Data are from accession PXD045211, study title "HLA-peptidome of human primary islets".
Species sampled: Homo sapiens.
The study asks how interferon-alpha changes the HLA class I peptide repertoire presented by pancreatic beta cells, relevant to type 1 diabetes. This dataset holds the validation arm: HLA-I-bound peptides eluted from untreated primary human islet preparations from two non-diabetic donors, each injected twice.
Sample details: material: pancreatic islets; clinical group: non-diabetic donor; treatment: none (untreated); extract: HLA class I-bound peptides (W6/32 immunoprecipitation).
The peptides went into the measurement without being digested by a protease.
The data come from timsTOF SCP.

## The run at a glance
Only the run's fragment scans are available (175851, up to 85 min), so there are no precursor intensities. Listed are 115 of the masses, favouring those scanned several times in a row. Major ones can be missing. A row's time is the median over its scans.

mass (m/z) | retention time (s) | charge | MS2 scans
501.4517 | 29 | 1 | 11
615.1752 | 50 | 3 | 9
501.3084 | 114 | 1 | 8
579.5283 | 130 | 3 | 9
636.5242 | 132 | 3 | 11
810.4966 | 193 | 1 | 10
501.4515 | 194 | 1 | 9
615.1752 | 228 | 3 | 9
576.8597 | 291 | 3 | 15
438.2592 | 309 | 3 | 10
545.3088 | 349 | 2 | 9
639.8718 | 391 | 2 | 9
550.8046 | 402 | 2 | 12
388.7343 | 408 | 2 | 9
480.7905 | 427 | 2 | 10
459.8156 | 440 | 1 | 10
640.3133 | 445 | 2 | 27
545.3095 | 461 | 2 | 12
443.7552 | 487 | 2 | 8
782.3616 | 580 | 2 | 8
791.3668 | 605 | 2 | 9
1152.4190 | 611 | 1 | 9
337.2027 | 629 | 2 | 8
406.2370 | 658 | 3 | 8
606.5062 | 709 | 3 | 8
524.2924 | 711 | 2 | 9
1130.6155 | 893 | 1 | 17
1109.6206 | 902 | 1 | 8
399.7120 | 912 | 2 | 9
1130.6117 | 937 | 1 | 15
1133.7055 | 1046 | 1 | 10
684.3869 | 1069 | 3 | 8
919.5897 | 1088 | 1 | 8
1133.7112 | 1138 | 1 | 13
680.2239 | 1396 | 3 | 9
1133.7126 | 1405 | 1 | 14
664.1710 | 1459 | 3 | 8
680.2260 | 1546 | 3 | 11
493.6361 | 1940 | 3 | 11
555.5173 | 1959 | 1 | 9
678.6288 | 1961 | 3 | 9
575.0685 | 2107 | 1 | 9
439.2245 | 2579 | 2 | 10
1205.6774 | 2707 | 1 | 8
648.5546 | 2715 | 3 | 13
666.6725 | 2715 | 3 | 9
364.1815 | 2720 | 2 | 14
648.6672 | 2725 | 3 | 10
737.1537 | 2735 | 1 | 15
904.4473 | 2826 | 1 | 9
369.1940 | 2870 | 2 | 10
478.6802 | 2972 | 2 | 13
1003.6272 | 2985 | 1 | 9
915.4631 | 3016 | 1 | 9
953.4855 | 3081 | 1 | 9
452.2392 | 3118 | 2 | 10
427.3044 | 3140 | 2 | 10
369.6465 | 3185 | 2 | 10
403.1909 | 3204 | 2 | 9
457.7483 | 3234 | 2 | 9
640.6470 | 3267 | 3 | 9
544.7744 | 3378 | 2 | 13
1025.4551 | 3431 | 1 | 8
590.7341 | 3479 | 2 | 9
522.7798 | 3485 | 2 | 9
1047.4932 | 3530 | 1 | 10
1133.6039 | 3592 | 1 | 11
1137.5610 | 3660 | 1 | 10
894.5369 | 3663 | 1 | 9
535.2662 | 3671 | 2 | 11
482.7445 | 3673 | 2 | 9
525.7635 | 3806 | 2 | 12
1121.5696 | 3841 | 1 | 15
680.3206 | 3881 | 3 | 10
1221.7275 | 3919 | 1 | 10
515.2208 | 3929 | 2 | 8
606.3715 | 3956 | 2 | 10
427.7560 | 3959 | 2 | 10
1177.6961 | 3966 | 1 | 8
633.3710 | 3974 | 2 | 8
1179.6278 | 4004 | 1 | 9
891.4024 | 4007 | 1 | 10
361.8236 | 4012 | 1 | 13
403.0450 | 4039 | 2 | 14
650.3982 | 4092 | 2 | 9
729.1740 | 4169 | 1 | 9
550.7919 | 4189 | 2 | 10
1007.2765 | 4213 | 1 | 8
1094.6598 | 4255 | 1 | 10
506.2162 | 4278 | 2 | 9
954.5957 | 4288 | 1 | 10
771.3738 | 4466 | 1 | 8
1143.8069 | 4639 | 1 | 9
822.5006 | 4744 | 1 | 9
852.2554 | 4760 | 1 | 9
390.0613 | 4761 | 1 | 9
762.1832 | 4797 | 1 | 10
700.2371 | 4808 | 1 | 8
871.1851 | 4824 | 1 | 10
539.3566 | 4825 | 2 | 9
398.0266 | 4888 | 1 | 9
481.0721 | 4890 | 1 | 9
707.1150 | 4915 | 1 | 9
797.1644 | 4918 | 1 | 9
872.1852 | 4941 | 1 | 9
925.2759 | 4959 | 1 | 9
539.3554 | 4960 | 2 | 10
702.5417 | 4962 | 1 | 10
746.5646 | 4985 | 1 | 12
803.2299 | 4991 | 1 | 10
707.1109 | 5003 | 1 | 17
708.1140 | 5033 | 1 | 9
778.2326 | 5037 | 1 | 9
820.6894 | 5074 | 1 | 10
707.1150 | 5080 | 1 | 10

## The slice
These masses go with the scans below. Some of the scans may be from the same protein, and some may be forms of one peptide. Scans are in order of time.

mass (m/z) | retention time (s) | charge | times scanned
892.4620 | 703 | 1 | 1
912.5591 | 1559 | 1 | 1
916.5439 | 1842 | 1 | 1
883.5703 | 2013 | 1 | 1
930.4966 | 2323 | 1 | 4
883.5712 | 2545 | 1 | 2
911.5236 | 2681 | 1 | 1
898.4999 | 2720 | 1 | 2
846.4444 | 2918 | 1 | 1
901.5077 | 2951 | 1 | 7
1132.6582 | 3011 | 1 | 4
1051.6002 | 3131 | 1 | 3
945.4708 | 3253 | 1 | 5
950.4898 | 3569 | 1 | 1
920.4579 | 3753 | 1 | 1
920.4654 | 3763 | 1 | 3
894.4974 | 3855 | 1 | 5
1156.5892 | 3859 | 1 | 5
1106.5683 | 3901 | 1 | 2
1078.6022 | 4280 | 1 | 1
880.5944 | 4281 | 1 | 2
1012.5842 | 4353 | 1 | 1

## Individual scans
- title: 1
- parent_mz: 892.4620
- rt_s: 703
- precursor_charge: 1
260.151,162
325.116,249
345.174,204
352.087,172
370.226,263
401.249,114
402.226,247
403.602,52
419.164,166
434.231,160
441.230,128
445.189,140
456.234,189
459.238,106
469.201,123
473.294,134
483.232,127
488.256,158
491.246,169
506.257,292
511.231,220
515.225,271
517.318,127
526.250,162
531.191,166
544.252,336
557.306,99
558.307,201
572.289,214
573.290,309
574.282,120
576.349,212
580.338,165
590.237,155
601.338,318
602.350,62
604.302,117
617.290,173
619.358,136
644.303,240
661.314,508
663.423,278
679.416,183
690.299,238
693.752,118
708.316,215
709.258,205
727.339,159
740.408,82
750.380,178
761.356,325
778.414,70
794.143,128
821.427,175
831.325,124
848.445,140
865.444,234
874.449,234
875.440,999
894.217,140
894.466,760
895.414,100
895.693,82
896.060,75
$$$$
Ion assignments: 434.23 [y4], 491.25 [y5], 619.36 [y6], 750.38 [y7], 821.43 [y8], 402.23 [b4], 459.24 [b5], 573.29 [b6], 761.36 [b8], 601.34 [y6-H2O], 441.23 [b5-H2O], 874.45 [precursor-H2O], 875.44 [precursor-NH3], 602.35 [y6-H2O+i]
First choice: AAMKGNSTL - 0.99
Protein: Leucine-rich repeat-containing protein 41 (LRRC41, Q15345)

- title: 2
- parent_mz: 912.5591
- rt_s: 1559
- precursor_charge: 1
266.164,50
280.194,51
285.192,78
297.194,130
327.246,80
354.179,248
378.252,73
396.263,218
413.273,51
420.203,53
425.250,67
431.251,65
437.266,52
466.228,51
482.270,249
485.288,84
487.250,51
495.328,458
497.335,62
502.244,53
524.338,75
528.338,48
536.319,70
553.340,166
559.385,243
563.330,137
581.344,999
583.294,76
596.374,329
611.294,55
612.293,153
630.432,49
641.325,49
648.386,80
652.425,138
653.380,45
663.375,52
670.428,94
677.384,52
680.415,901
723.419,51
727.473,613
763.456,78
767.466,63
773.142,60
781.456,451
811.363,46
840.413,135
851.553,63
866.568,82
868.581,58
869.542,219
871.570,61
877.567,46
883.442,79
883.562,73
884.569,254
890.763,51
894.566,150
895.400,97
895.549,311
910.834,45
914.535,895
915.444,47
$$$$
Ion assignments: 559.39 [y5], 630.43 [y6], 727.47 [y7], 354.18 [b4], 482.27 [b5], 581.34 [b6], 680.42 [b7], 781.46 [b8], 413.27 [y4-H2O], 563.33 [b6-H2O], 663.38 [b7-NH3], 763.46 [b8-H2O], 652.43 [a7], 297.19 [internal PAK], 327.25 [internal KVV], 396.26 [internal PAKV], 425.25 [internal QPAK], 495.33 [internal PAKVV], 596.37 [internal PAKVVT]
First choice: GQPAKVVTI - 0.99
Protein: Chromodomain-helicase-DNA-binding protein 8 (CHD8, Q9HCK8)

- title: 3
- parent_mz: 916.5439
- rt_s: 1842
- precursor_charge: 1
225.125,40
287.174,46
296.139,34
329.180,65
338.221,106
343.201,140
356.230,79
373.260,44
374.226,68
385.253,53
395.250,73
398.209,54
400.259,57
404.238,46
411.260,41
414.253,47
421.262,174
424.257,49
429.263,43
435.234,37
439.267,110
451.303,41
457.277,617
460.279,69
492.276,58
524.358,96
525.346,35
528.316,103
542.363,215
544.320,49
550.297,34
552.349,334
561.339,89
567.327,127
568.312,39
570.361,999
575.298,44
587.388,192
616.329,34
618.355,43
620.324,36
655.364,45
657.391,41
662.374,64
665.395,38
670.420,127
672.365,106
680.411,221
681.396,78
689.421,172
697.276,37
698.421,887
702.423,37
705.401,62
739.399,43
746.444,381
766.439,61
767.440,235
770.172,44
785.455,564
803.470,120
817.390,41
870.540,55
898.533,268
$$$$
Ion assignments: 460.28 [y4], 689.42 [y6], 746.44 [y7], 356.23 [b4], 457.28 [b5], 570.36 [b6], 698.42 [b7], 785.46 [b8], 329.18 [y3-H2O], 338.22 [b4-H2O], 439.27 [b5-H2O], 552.35 [b6-H2O], 680.41 [b7-H2O], 681.40 [b7-NH3], 767.44 [b8-H2O], 542.36 [a6], 670.42 [a7], 898.53 [precursor-H2O], 287.17 [internal GKT], 343.20 [internal TIQ], 400.26 [internal LGKT]
First choice: GLGKTIQSI - 0.65; or GLGKTLQSI - 0.30
Mass alone cannot separate the I and L versions.
Protein: Chromodomain-helicase-DNA-binding protein 8 (CHD8, Q9HCK8) (or a close relative)

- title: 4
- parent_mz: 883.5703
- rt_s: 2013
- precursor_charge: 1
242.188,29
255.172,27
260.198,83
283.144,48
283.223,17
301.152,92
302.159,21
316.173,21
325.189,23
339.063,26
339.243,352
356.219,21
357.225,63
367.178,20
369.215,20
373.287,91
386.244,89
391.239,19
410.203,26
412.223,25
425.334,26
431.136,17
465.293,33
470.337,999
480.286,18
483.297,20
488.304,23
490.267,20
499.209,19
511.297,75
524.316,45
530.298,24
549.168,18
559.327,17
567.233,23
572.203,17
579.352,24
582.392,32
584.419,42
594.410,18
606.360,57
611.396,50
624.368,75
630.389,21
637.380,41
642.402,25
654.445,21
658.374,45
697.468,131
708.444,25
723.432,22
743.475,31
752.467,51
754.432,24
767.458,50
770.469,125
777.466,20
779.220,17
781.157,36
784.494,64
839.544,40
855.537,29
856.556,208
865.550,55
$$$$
Ion assignments: 260.20 [y2], 373.29 [y3], 470.34 [y4], 697.47 [y6], 784.49 [y7], 301.15 [b3], 511.30 [b5], 624.37 [b6], 752.47 [b7], 242.19 [y2-H2O], 767.46 [y7-NH3], 606.36 [b6-H2O], 483.30 [a5], 865.55 [precursor-H2O], 325.19 [internal NIP], 339.24 [internal PLK], 412.22 [internal SNIP], 302.16 [b3+i]
First choice: VSNIPLKL - 0.99
Protein: LLGL scribble cell polarity complex component 2 (LLGL2, Q6P1M3)

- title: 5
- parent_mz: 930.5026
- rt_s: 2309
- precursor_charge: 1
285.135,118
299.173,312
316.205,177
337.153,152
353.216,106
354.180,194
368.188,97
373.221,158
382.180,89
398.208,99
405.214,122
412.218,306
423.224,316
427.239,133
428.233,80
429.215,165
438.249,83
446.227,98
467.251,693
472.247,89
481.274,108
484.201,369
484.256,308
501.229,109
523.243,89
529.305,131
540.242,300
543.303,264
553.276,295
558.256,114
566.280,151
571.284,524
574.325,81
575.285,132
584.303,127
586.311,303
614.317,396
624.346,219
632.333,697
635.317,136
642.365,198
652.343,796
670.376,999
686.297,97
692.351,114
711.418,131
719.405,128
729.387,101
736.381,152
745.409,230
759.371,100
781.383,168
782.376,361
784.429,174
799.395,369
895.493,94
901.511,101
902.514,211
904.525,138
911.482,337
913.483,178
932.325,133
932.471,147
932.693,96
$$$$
Ion assignments: 632.33 [y6], 745.41 [y7], 299.17 [b3], 427.24 [b4], 484.26 [b5], 571.28 [b6], 670.38 [b7], 799.40 [b8], 614.32 [y6-H2O], 553.28 [b6-H2O], 652.34 [b7-H2O], 781.38 [b8-H2O], 782.38 [b8-NH3], 642.37 [a7], 913.48 [precursor-NH3]
First choice: GQIQGSVEL - 0.99
Protein: Gasdermin-D (GSDMD, P57764)

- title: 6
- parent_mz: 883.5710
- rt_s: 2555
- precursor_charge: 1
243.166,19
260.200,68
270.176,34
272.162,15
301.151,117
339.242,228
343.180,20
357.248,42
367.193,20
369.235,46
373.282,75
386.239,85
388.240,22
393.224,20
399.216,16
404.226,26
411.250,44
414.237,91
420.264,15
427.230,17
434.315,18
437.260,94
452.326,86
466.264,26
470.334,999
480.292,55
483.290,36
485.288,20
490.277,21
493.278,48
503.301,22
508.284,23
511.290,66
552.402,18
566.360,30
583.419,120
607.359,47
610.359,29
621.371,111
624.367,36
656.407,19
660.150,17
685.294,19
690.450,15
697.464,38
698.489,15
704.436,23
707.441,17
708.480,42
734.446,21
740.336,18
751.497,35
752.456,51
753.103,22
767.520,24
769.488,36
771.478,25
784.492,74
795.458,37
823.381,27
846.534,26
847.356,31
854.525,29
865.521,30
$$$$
The same precursor as scan 4, but 9 min later. The peaks in common include scan 4's b5, b6, b7, y2, y3, y4, y6 and y7.
Ion assignments: 260.20 [y2], 373.28 [y3], 470.33 [y4], 583.42 [y5], 697.46 [y6], 784.49 [y7], 301.15 [b3], 414.24 [b4], 511.29 [b5], 624.37 [b6], 752.46 [b7], 452.33 [y4-H2O], 493.28 [b5-H2O], 734.45 [b7-H2O], 386.24 [a4], 483.29 [a5], 339.24 [internal PLK]
First choice: VSNIPLKL - 0.99
Protein: LLGL scribble cell polarity complex component 2 (LLGL2, Q6P1M3)

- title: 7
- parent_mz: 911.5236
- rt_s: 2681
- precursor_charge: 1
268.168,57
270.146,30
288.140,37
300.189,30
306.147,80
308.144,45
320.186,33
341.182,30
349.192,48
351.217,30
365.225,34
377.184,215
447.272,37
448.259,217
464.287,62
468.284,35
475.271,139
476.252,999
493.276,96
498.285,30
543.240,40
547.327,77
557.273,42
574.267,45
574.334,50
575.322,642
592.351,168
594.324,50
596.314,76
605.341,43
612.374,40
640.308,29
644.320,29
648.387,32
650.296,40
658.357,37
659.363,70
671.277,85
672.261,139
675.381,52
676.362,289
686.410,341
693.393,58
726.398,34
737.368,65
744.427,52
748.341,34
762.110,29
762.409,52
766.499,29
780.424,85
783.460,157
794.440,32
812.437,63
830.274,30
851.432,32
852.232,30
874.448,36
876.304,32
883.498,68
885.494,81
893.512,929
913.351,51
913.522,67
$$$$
Ion assignments: 320.19 [y3], 686.41 [y7], 783.46 [y8], 493.28 [b5], 592.35 [b6], 693.39 [b7], 780.42 [b8], 377.18 [b4-NH3], 475.27 [b5-H2O], 476.25 [b5-NH3], 574.33 [b6-H2O], 575.32 [b6-NH3], 675.38 [b7-H2O], 676.36 [b7-NH3], 762.41 [b8-H2O], 893.51 [precursor-H2O], 268.17 [internal PAV], 300.19 [internal VVT], 464.29 [internal PPAVV], 468.28 [internal PAVVT]
First choice: QPPAVVTSL - 0.99
Protein: LLGL scribble cell polarity complex component 2 (LLGL2, Q6P1M3)

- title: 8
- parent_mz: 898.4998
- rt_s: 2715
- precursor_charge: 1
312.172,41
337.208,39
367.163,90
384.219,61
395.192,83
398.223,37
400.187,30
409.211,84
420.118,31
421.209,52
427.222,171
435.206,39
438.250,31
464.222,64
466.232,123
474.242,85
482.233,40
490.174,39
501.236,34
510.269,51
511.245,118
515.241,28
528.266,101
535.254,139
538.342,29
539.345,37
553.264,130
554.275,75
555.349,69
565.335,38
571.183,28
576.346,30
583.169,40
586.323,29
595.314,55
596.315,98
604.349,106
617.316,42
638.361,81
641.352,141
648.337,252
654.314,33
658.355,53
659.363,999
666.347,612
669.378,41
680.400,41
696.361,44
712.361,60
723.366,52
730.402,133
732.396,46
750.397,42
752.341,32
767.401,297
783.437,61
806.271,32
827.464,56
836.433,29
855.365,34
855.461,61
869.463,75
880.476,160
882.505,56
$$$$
Ion assignments: 659.36 [y6], 730.40 [y7], 827.46 [y8], 466.23 [b5], 553.26 [b6], 666.35 [b7], 767.40 [b8], 641.35 [y6-H2O], 535.25 [b6-H2O], 648.34 [b7-H2O], 638.36 [a7], 880.48 [precursor-H2O], 395.19 [internal PAPE], 427.22 [internal PESI], 482.23 [internal PAPES], 528.27 [internal PESIT], 595.31 [internal PAPESI], 554.28 [b6+i]
First choice: APAPESITL - 0.99
Protein: Chromodomain-helicase-DNA-binding protein 8 (CHD8, Q9HCK8)

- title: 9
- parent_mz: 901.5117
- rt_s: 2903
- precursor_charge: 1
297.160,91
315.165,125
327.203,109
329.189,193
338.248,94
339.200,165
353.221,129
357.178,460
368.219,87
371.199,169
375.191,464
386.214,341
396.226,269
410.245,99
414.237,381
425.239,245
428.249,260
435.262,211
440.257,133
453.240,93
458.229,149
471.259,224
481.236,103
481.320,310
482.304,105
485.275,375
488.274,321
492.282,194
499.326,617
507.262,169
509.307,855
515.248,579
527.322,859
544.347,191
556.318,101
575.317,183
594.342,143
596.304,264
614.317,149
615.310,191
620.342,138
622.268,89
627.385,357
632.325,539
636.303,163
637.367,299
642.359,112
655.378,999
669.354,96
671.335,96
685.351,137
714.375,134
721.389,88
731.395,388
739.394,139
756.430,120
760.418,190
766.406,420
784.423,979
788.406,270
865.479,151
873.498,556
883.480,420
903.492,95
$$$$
Ion assignments: 375.19 [y3], 488.27 [y4], 575.32 [y5], 632.33 [y6], 731.40 [y7], 327.20 [b4], 414.24 [b5], 527.32 [b6], 655.38 [b7], 784.42 [b8], 357.18 [y3-H2O], 614.32 [y6-H2O], 615.31 [y6-NH3], 714.38 [y7-NH3], 396.23 [b5-H2O], 509.31 [b6-H2O], 637.37 [b7-H2O], 766.41 [b8-H2O], 499.33 [a6], 627.39 [a7], 756.43 [a8], 883.48 [precursor-H2O], 329.19 [internal SLQ], 371.20 [internal LQE], 458.23 [internal SLQE]
First choice: GLVGSLQEV - 0.99
Protein: Anaphase-promoting complex subunit 1 (ANAPC1, Q9H1A4)

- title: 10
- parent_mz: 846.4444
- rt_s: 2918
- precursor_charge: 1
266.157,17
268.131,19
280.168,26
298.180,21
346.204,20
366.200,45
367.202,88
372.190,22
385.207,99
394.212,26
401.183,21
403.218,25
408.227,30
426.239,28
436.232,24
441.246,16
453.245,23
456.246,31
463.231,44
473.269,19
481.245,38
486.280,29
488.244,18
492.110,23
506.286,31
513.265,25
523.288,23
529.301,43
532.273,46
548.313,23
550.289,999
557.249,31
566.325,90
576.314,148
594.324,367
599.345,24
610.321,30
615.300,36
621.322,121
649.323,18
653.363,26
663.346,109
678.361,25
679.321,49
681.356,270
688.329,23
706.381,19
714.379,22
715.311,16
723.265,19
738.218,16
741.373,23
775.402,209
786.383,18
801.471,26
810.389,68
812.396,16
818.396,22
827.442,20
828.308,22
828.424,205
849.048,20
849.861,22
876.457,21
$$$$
Ion assignments: 366.20 [y3], 453.25 [y4], 550.29 [y5], 621.32 [y6], 678.36 [y7], 775.40 [y8], 394.21 [b5], 481.25 [b6], 594.32 [b7], 681.36 [b8], 532.27 [y5-H2O], 463.23 [b6-H2O], 576.31 [b7-H2O], 663.35 [b8-H2O], 566.33 [a7], 653.36 [a8], 828.42 [precursor-H2O], 280.17 [internal PSL-H2O], 298.18 [internal PSL], 385.21 [internal PSLS], 523.29 [internal PGAPSL]
First choice: APGAPSLSF - 0.99
Protein: Obscurin-like protein 1 (OBSL1, O75147)

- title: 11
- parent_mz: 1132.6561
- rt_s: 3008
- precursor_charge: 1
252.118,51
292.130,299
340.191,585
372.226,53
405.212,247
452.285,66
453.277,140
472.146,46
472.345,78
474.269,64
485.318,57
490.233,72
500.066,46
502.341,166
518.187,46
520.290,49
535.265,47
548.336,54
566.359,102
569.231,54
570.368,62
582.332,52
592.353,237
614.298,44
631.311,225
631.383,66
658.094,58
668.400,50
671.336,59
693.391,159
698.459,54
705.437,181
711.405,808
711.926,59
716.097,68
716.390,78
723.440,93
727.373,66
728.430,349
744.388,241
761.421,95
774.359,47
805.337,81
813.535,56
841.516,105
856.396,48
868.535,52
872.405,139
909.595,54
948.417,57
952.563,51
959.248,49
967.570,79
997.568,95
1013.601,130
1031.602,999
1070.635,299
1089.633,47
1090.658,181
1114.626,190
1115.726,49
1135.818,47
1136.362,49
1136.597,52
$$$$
Ion assignments: 502.34 [y4], 631.38 [y5], 728.43 [y6], 841.52 [y7], 292.13 [b2], 405.21 [b3], 631.31 [b5], 744.39 [b6], 1013.60 [b8], 485.32 [y4-NH3], 711.41 [y6-NH3], 952.56 [y8-NH3], 614.30 [b5-NH3], 727.37 [b6-NH3], 716.39 [a6], 1114.63 [precursor-H2O], 340.19 [internal LPE], 453.28 [internal LPEI]
First choice: YQLPEILRT - 0.99
Protein: ATP-dependent DNA/RNA helicase DHX36 (DHX36, Q9H2U1)

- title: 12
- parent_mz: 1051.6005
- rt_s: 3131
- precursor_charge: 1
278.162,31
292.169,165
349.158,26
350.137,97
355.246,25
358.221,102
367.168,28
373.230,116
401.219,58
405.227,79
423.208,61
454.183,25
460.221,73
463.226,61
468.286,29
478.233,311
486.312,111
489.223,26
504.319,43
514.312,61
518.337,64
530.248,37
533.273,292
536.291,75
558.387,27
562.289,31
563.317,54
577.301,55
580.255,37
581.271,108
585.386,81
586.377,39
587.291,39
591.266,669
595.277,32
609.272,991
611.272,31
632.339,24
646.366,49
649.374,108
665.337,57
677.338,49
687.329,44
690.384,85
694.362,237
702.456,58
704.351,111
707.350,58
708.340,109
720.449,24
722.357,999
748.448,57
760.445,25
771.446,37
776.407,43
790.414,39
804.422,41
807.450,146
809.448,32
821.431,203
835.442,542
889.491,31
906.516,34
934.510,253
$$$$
Ion assignments: 702.46 [y6], 350.14 [b3], 478.23 [b4], 609.27 [b5], 722.36 [b6], 835.44 [b7], 934.51 [b8], 460.22 [b4-H2O], 591.27 [b5-H2O], 704.35 [b6-H2O], 581.27 [a5], 694.36 [a6], 807.45 [a7], 906.52 [a8], 292.17 [internal YK], 358.22 [internal MIL], 373.23 [internal KMI], 423.21 [internal YKM], 486.31 [internal KMIL], 536.29 [internal YKMI]
First choice: GEYKMILVV - 0.99
Protein: Peptidyl-tRNA hydrolase 2, mitochondrial (PTRH2, Q9Y3E5)

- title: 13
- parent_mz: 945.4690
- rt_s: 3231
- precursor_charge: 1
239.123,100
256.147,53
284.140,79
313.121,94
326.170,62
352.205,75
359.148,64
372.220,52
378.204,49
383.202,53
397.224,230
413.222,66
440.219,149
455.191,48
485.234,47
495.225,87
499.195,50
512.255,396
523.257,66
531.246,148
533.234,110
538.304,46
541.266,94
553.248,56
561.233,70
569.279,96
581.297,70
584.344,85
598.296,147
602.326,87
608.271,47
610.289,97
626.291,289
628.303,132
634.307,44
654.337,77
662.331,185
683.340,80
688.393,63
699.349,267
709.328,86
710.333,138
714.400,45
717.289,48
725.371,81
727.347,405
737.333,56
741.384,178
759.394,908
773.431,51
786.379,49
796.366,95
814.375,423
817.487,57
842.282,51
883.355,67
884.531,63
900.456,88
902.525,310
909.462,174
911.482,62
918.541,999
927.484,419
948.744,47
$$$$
Ion assignments: 662.33 [y7], 759.39 [y8], 284.14 [b2], 397.22 [b3], 512.26 [b4], 569.28 [b5], 626.29 [b6], 727.35 [b7], 814.38 [b8], 531.25 [y6-H2O], 741.38 [y8-H2O], 608.27 [b6-H2O], 709.33 [b7-H2O], 796.37 [b8-H2O], 256.15 [a2], 598.30 [a6], 699.35 [a7], 786.38 [a8], 927.48 [precursor-H2O], 326.17 [internal PID], 440.22 [internal PIDGG], 541.27 [internal PIDGGT]
First choice: WPIDGGTSL - 0.99
Protein: LLGL scribble cell polarity complex component 2 (LLGL2, Q6P1M3)

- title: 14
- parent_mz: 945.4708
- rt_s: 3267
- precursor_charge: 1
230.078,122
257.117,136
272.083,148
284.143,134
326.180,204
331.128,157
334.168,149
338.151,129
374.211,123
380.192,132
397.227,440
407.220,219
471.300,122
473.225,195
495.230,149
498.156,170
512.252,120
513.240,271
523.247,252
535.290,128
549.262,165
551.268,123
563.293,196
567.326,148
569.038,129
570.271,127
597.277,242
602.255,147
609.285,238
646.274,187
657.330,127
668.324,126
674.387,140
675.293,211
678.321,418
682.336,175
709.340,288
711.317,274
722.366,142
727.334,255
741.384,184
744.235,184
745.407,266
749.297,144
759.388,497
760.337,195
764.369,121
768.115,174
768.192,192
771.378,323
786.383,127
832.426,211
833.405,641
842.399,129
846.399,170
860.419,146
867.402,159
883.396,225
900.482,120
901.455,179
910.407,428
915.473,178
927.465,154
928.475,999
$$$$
The same precursor as scan 13. The peaks in common include that scan's b2, b3, b4, b7 and y8.
Ion assignments: 549.26 [y6], 759.39 [y8], 284.14 [b2], 397.23 [b3], 512.25 [b4], 727.33 [b7], 741.38 [y8-H2O], 551.27 [b5-H2O], 709.34 [b7-H2O], 927.47 [precursor-H2O], 928.48 [precursor-NH3], 230.08 [internal DGG], 331.13 [internal DGGT]
First choice: WPIDGGTSL - 0.99
Protein: LLGL scribble cell polarity complex component 2 (LLGL2, Q6P1M3)

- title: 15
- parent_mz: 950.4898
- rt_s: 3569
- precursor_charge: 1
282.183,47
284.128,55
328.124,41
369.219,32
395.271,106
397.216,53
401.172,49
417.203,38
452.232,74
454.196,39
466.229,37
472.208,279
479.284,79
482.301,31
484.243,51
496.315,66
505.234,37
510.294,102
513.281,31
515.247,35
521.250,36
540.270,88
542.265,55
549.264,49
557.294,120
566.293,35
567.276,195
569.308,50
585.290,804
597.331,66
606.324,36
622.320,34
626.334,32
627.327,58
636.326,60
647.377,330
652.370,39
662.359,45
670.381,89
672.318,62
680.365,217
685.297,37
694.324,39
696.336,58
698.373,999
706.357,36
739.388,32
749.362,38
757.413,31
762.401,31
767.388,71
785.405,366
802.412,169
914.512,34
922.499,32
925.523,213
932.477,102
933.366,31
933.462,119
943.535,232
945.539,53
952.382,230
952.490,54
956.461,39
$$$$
Ion assignments: 479.28 [y4], 647.38 [y6], 762.40 [y7], 401.17 [b4], 472.21 [b5], 585.29 [b6], 698.37 [b7], 785.41 [b8], 454.20 [b5-H2O], 567.28 [b6-H2O], 680.37 [b7-H2O], 767.39 [b8-H2O], 557.29 [a6], 670.38 [a7], 757.41 [a8], 932.48 [precursor-H2O], 933.46 [precursor-NH3], 282.18 [internal PAL], 284.13 [internal DPA], 395.27 [internal PALL], 482.30 [internal PALLS]
First choice: TSDPALLSF - 0.99
Protein: Anaphase-promoting complex subunit 1 (ANAPC1, Q9H1A4)

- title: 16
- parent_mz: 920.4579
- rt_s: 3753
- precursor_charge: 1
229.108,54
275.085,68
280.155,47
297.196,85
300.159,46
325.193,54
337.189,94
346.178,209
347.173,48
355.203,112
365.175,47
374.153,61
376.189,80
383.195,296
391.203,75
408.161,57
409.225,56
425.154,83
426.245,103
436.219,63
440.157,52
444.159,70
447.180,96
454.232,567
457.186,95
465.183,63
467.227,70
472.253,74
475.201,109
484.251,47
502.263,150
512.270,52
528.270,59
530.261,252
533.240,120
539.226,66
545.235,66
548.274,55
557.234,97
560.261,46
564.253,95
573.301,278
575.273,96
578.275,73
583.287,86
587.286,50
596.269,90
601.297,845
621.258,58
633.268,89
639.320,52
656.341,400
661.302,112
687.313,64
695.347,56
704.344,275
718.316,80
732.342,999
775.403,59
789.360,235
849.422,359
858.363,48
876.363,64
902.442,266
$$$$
Ion assignments: 467.23 [y4], 596.27 [y5], 695.35 [y6], 849.42 [y8], 325.19 [b4], 454.23 [b5], 601.30 [b6], 732.34 [b7], 789.36 [b8], 578.28 [y5-H2O], 436.22 [b5-H2O], 583.29 [b6-H2O], 297.20 [a4], 573.30 [a6], 704.34 [a7], 902.44 [precursor-H2O], 376.19 [internal VEF], 383.20 [internal PGVE], 408.16 [internal EFM], 465.18 [internal EFMG], 530.26 [internal PGVEF], 661.30 [internal PGVEFM]
First choice: APGVEFMGL - 0.99
Protein: LLGL scribble cell polarity complex component 2 (LLGL2, Q6P1M3)

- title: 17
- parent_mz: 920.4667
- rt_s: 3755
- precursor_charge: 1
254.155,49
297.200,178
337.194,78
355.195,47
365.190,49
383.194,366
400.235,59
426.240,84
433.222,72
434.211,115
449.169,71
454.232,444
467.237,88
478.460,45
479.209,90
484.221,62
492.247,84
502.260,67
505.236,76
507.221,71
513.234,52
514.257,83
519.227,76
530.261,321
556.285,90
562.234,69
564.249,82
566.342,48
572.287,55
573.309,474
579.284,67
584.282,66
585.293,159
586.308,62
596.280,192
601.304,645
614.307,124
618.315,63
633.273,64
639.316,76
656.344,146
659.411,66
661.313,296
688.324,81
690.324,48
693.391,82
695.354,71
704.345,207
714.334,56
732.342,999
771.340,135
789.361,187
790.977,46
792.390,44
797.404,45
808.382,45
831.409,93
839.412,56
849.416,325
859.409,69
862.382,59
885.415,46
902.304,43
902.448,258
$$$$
The same precursor as scan 16 and at about the same time. Recurring here: that scan's b5, b6, b7, b8, y4, y5, y6 and y8.
Ion assignments: 467.24 [y4], 596.28 [y5], 695.35 [y6], 849.42 [y8], 454.23 [b5], 601.30 [b6], 732.34 [b7], 789.36 [b8], 831.41 [y8-H2O], 714.33 [b7-H2O], 771.34 [b8-H2O], 426.24 [a5], 573.31 [a6], 704.35 [a7], 902.45 [precursor-H2O], 254.16 [internal PGV], 383.19 [internal PGVE], 530.26 [internal PGVEF], 661.31 [internal PGVEFM]
First choice: APGVEFMGL - 0.99
Protein: LLGL scribble cell polarity complex component 2 (LLGL2, Q6P1M3)

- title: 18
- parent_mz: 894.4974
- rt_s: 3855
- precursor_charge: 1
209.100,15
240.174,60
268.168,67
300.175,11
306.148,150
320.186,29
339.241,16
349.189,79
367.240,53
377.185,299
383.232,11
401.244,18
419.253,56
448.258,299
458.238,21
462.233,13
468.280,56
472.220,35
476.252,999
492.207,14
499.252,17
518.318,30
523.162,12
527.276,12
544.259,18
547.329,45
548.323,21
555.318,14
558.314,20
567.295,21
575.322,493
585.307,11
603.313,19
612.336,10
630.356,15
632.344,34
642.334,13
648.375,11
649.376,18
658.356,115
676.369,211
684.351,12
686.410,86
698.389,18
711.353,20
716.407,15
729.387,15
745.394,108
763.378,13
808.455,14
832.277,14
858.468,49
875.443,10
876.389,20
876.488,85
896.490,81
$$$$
Relative to scan 7, this peptide measures about 17.03 Da lighter. Shared peaks include scan 7's y3 and y7. Moved by the same mass: that scan's b5 to 476.25, b6 to 575.32, b7 to 676.37.
Ion assignments: 320.19 [y3], 419.25 [y4], 518.32 [y5], 686.41 [y7], 306.15 [b3], 377.19 [b4], 476.25 [b5], 575.32 [b6], 676.37 [b7], 401.24 [y4-H2O], 458.24 [b5-H2O], 658.36 [b7-H2O], 745.39 [b8-H2O], 349.19 [a4], 448.26 [a5], 547.33 [a6], 648.38 [a7], 876.49 [precursor-H2O], 268.17 [internal PAV], 367.24 [internal PAVV], 468.28 [internal PAVVT], 555.32 [internal PAVVTS], 548.32 [a6+i]
First choice: (-17.03)-QPPAVVTSL - 0.99
Protein: LLGL scribble cell polarity complex component 2 (LLGL2, Q6P1M3)

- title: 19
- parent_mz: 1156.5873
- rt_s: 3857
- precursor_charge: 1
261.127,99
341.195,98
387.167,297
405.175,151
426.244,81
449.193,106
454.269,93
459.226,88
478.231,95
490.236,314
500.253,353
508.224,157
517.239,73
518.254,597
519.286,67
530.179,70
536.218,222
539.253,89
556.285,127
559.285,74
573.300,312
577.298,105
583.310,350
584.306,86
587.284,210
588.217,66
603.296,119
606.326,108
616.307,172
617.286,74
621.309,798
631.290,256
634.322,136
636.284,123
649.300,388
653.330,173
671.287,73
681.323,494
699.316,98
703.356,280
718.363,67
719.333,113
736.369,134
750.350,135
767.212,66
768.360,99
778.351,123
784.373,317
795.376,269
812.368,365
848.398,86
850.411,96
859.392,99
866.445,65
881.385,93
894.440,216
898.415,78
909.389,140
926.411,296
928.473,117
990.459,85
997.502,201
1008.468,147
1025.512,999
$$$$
Ion assignments: 928.47 [y8], 449.19 [b4], 536.22 [b5], 649.30 [b6], 812.37 [b7], 926.41 [b8], 1025.51 [b9], 631.29 [b6-H2O], 909.39 [b8-NH3], 1008.47 [b9-NH3], 508.22 [a5], 621.31 [a6], 784.37 [a7], 898.42 [a8], 405.18 [internal PYGS], 478.23 [internal SLYN], 681.32 [internal PYGSLY]
First choice: MPYGSLYNVL - 0.99
Protein: Scaffold protein ILK (ILK, Q13418)

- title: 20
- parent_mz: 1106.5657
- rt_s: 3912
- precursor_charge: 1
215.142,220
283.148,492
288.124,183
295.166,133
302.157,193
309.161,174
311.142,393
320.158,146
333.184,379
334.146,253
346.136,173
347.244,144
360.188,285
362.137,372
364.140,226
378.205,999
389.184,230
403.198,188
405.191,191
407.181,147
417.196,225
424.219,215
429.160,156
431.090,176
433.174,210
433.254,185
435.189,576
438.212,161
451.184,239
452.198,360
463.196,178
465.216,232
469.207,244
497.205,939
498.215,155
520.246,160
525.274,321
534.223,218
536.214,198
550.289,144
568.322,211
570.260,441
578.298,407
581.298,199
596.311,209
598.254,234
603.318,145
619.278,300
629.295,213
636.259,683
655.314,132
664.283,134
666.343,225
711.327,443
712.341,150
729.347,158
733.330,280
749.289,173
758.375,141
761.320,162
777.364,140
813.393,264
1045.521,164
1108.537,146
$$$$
Ion assignments: 295.17 [y2], 729.35 [y6], 215.14 [b2], 378.21 [b3], 525.27 [b4], 596.31 [b5], 711.33 [b6], 578.30 [b5-H2O], 568.32 [a5], 712.34 [b6+i]
First choice: TLYFADTYL - 0.90
Protein: LLGL scribble cell polarity complex component 2 (LLGL2, Q6P1M3)

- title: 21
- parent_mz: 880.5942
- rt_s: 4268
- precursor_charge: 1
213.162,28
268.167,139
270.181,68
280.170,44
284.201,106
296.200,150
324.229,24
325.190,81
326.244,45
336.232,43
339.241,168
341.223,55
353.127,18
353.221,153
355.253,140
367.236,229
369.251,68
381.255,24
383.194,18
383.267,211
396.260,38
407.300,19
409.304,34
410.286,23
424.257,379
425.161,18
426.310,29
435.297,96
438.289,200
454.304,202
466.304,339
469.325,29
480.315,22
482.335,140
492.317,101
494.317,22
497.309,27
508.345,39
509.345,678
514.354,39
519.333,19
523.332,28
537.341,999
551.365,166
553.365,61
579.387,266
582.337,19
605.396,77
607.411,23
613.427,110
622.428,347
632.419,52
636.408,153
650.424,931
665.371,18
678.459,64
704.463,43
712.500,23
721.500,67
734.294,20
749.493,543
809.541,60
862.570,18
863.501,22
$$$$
Ion assignments: 514.35 [y5], 613.43 [y6], 712.50 [y7], 809.54 [y8], 268.17 [b3], 367.24 [b4], 424.26 [b5], 537.34 [b6], 650.42 [b7], 749.49 [b8], 213.16 [y2-H2O], 326.24 [y3-H2O], 519.33 [b6-H2O], 632.42 [b7-H2O], 339.24 [a4], 396.26 [a5], 509.35 [a6], 622.43 [a7], 721.50 [a8], 862.57 [precursor-H2O], 270.18 [internal VGI], 284.20 [internal GIL], 296.20 [internal PVV], 353.22 [internal PVVG], 369.25 [internal VVGI], 383.27 [internal VGIL], 466.30 [internal PVVGI], 579.39 [internal PVVGIL]
First choice: APVVGILVL - 0.95
Protein: LLGL scribble cell polarity complex component 2 (LLGL2, Q6P1M3)

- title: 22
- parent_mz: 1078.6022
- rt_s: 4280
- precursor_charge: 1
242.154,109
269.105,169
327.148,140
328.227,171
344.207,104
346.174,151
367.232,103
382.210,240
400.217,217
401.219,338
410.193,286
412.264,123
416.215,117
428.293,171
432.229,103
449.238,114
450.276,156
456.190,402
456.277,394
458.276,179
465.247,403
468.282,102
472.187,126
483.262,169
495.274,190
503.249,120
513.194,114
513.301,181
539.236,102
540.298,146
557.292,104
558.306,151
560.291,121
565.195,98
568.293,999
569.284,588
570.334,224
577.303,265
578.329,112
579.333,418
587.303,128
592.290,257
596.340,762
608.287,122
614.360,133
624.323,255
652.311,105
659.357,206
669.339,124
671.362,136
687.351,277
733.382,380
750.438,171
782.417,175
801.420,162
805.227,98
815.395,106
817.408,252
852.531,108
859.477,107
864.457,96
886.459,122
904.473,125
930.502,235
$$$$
Ion assignments: 465.25 [y3], 864.46 [y7], 328.23 [b3], 456.28 [b4], 513.30 [b5], 614.36 [b6], 596.34 [b6-H2O], 782.42 [b7-H2O], 400.22 [internal IQGT]
First choice: TIIQGTWFL - 0.99
Protein: Obscurin-like protein 1 (OBSL1, O75147)

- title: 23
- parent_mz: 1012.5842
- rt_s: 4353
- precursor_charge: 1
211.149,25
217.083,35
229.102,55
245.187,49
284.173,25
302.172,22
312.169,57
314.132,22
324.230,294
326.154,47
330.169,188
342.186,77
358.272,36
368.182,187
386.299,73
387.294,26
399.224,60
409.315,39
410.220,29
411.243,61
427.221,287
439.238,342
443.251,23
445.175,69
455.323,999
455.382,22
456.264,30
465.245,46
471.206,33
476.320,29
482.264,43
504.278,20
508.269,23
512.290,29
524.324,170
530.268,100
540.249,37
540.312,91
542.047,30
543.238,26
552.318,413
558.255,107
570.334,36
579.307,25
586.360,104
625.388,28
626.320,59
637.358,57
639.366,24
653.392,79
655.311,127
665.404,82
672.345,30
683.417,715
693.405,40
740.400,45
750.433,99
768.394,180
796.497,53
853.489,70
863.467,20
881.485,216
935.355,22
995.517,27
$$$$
Ion assignments: 245.19 [y2], 358.27 [y3], 455.32 [y4], 586.36 [y5], 683.42 [y6], 796.50 [y7], 217.08 [b2], 330.17 [b3], 427.22 [b4], 558.26 [b5], 655.31 [b6], 768.39 [b7], 881.49 [b8], 540.25 [b5-H2O], 863.47 [b8-H2O], 302.17 [a3], 399.22 [a4], 530.27 [a5], 740.40 [a7], 853.49 [a8], 229.10 [internal PM], 324.23 [internal PLL], 326.15 [internal PMP], 342.19 [internal LPM], 439.24 [internal LPMP], 552.32 [internal PMPLL]
First choice: SELPMPLLI - 0.99
Protein: UDP-N-acetylglucosamine--dolichyl-phosphate N-acetylglucosaminephosphotransferase (DPAGT1, Q9H3H5)

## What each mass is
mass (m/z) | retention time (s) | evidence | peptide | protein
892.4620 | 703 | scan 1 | AAMKGNSTL | LRRC41
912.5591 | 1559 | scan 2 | GQPAKVVTI | CHD8
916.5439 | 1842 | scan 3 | GLGKTIQSI (I or L uncertain) | CHD8 (or a close relative)
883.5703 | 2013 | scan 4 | VSNIPLKL | LLGL2
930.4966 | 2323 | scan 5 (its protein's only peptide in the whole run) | GQIQGSVEL | GSDMD (rests on one peptide)
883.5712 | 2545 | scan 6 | VSNIPLKL | LLGL2
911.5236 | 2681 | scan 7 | QPPAVVTSL | LLGL2
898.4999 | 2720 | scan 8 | APAPESITL | CHD8
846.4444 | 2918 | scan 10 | APGAPSLSF | OBSL1
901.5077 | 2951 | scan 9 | GLVGSLQEV | ANAPC1
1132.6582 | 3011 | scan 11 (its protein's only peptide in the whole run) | YQLPEILRT | DHX36 (rests on one peptide)
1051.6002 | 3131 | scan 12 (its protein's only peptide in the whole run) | GEYKMILVV | PTRH2 (rests on one peptide)
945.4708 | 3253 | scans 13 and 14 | WPIDGGTSL | LLGL2
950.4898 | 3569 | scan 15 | TSDPALLSF | ANAPC1
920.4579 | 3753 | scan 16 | APGVEFMGL | LLGL2
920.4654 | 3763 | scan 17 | APGVEFMGL | LLGL2
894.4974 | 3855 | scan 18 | (-17.03)-QPPAVVTSL | LLGL2
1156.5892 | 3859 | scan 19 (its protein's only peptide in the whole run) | MPYGSLYNVL | ILK (rests on one peptide)
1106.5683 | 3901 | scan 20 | TLYFADTYL | LLGL2
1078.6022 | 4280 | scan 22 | TIIQGTWFL | OBSL1
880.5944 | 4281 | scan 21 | APVVGILVL | LLGL2
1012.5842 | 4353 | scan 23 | SELPMPLLI | DPAGT1

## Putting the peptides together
- Scans 2, 3 and 8: 3 peptides of Chromodomain-helicase-DNA-binding protein 8 (CHD8, Q9HCK8). These scans cover residues 84-92, 332-340 and 839-847 of its 2581 residues. 1 of the peptides could also come from a close relative.
- Scans 4, 6, 7, 13, 14, 16, 17, 18, 20 and 21: 6 peptides of LLGL scribble cell polarity complex component 2 (LLGL2, Q6P1M3). These scans cover residues 61-69, 393-400, 420-428, 586-594, 715-723 and 774-782 of its 1020 residues.
- Scans 9 and 15: 2 peptides of Anaphase-promoting complex subunit 1 (ANAPC1, Q9H1A4). These scans cover residues 56-64 and 1742-1750 of its 1944 residues.
- Scans 10 and 22: 2 peptides of Obscurin-like protein 1 (OBSL1, O75147). These scans cover residues 641-649 and 1250-1258 of its 1896 residues.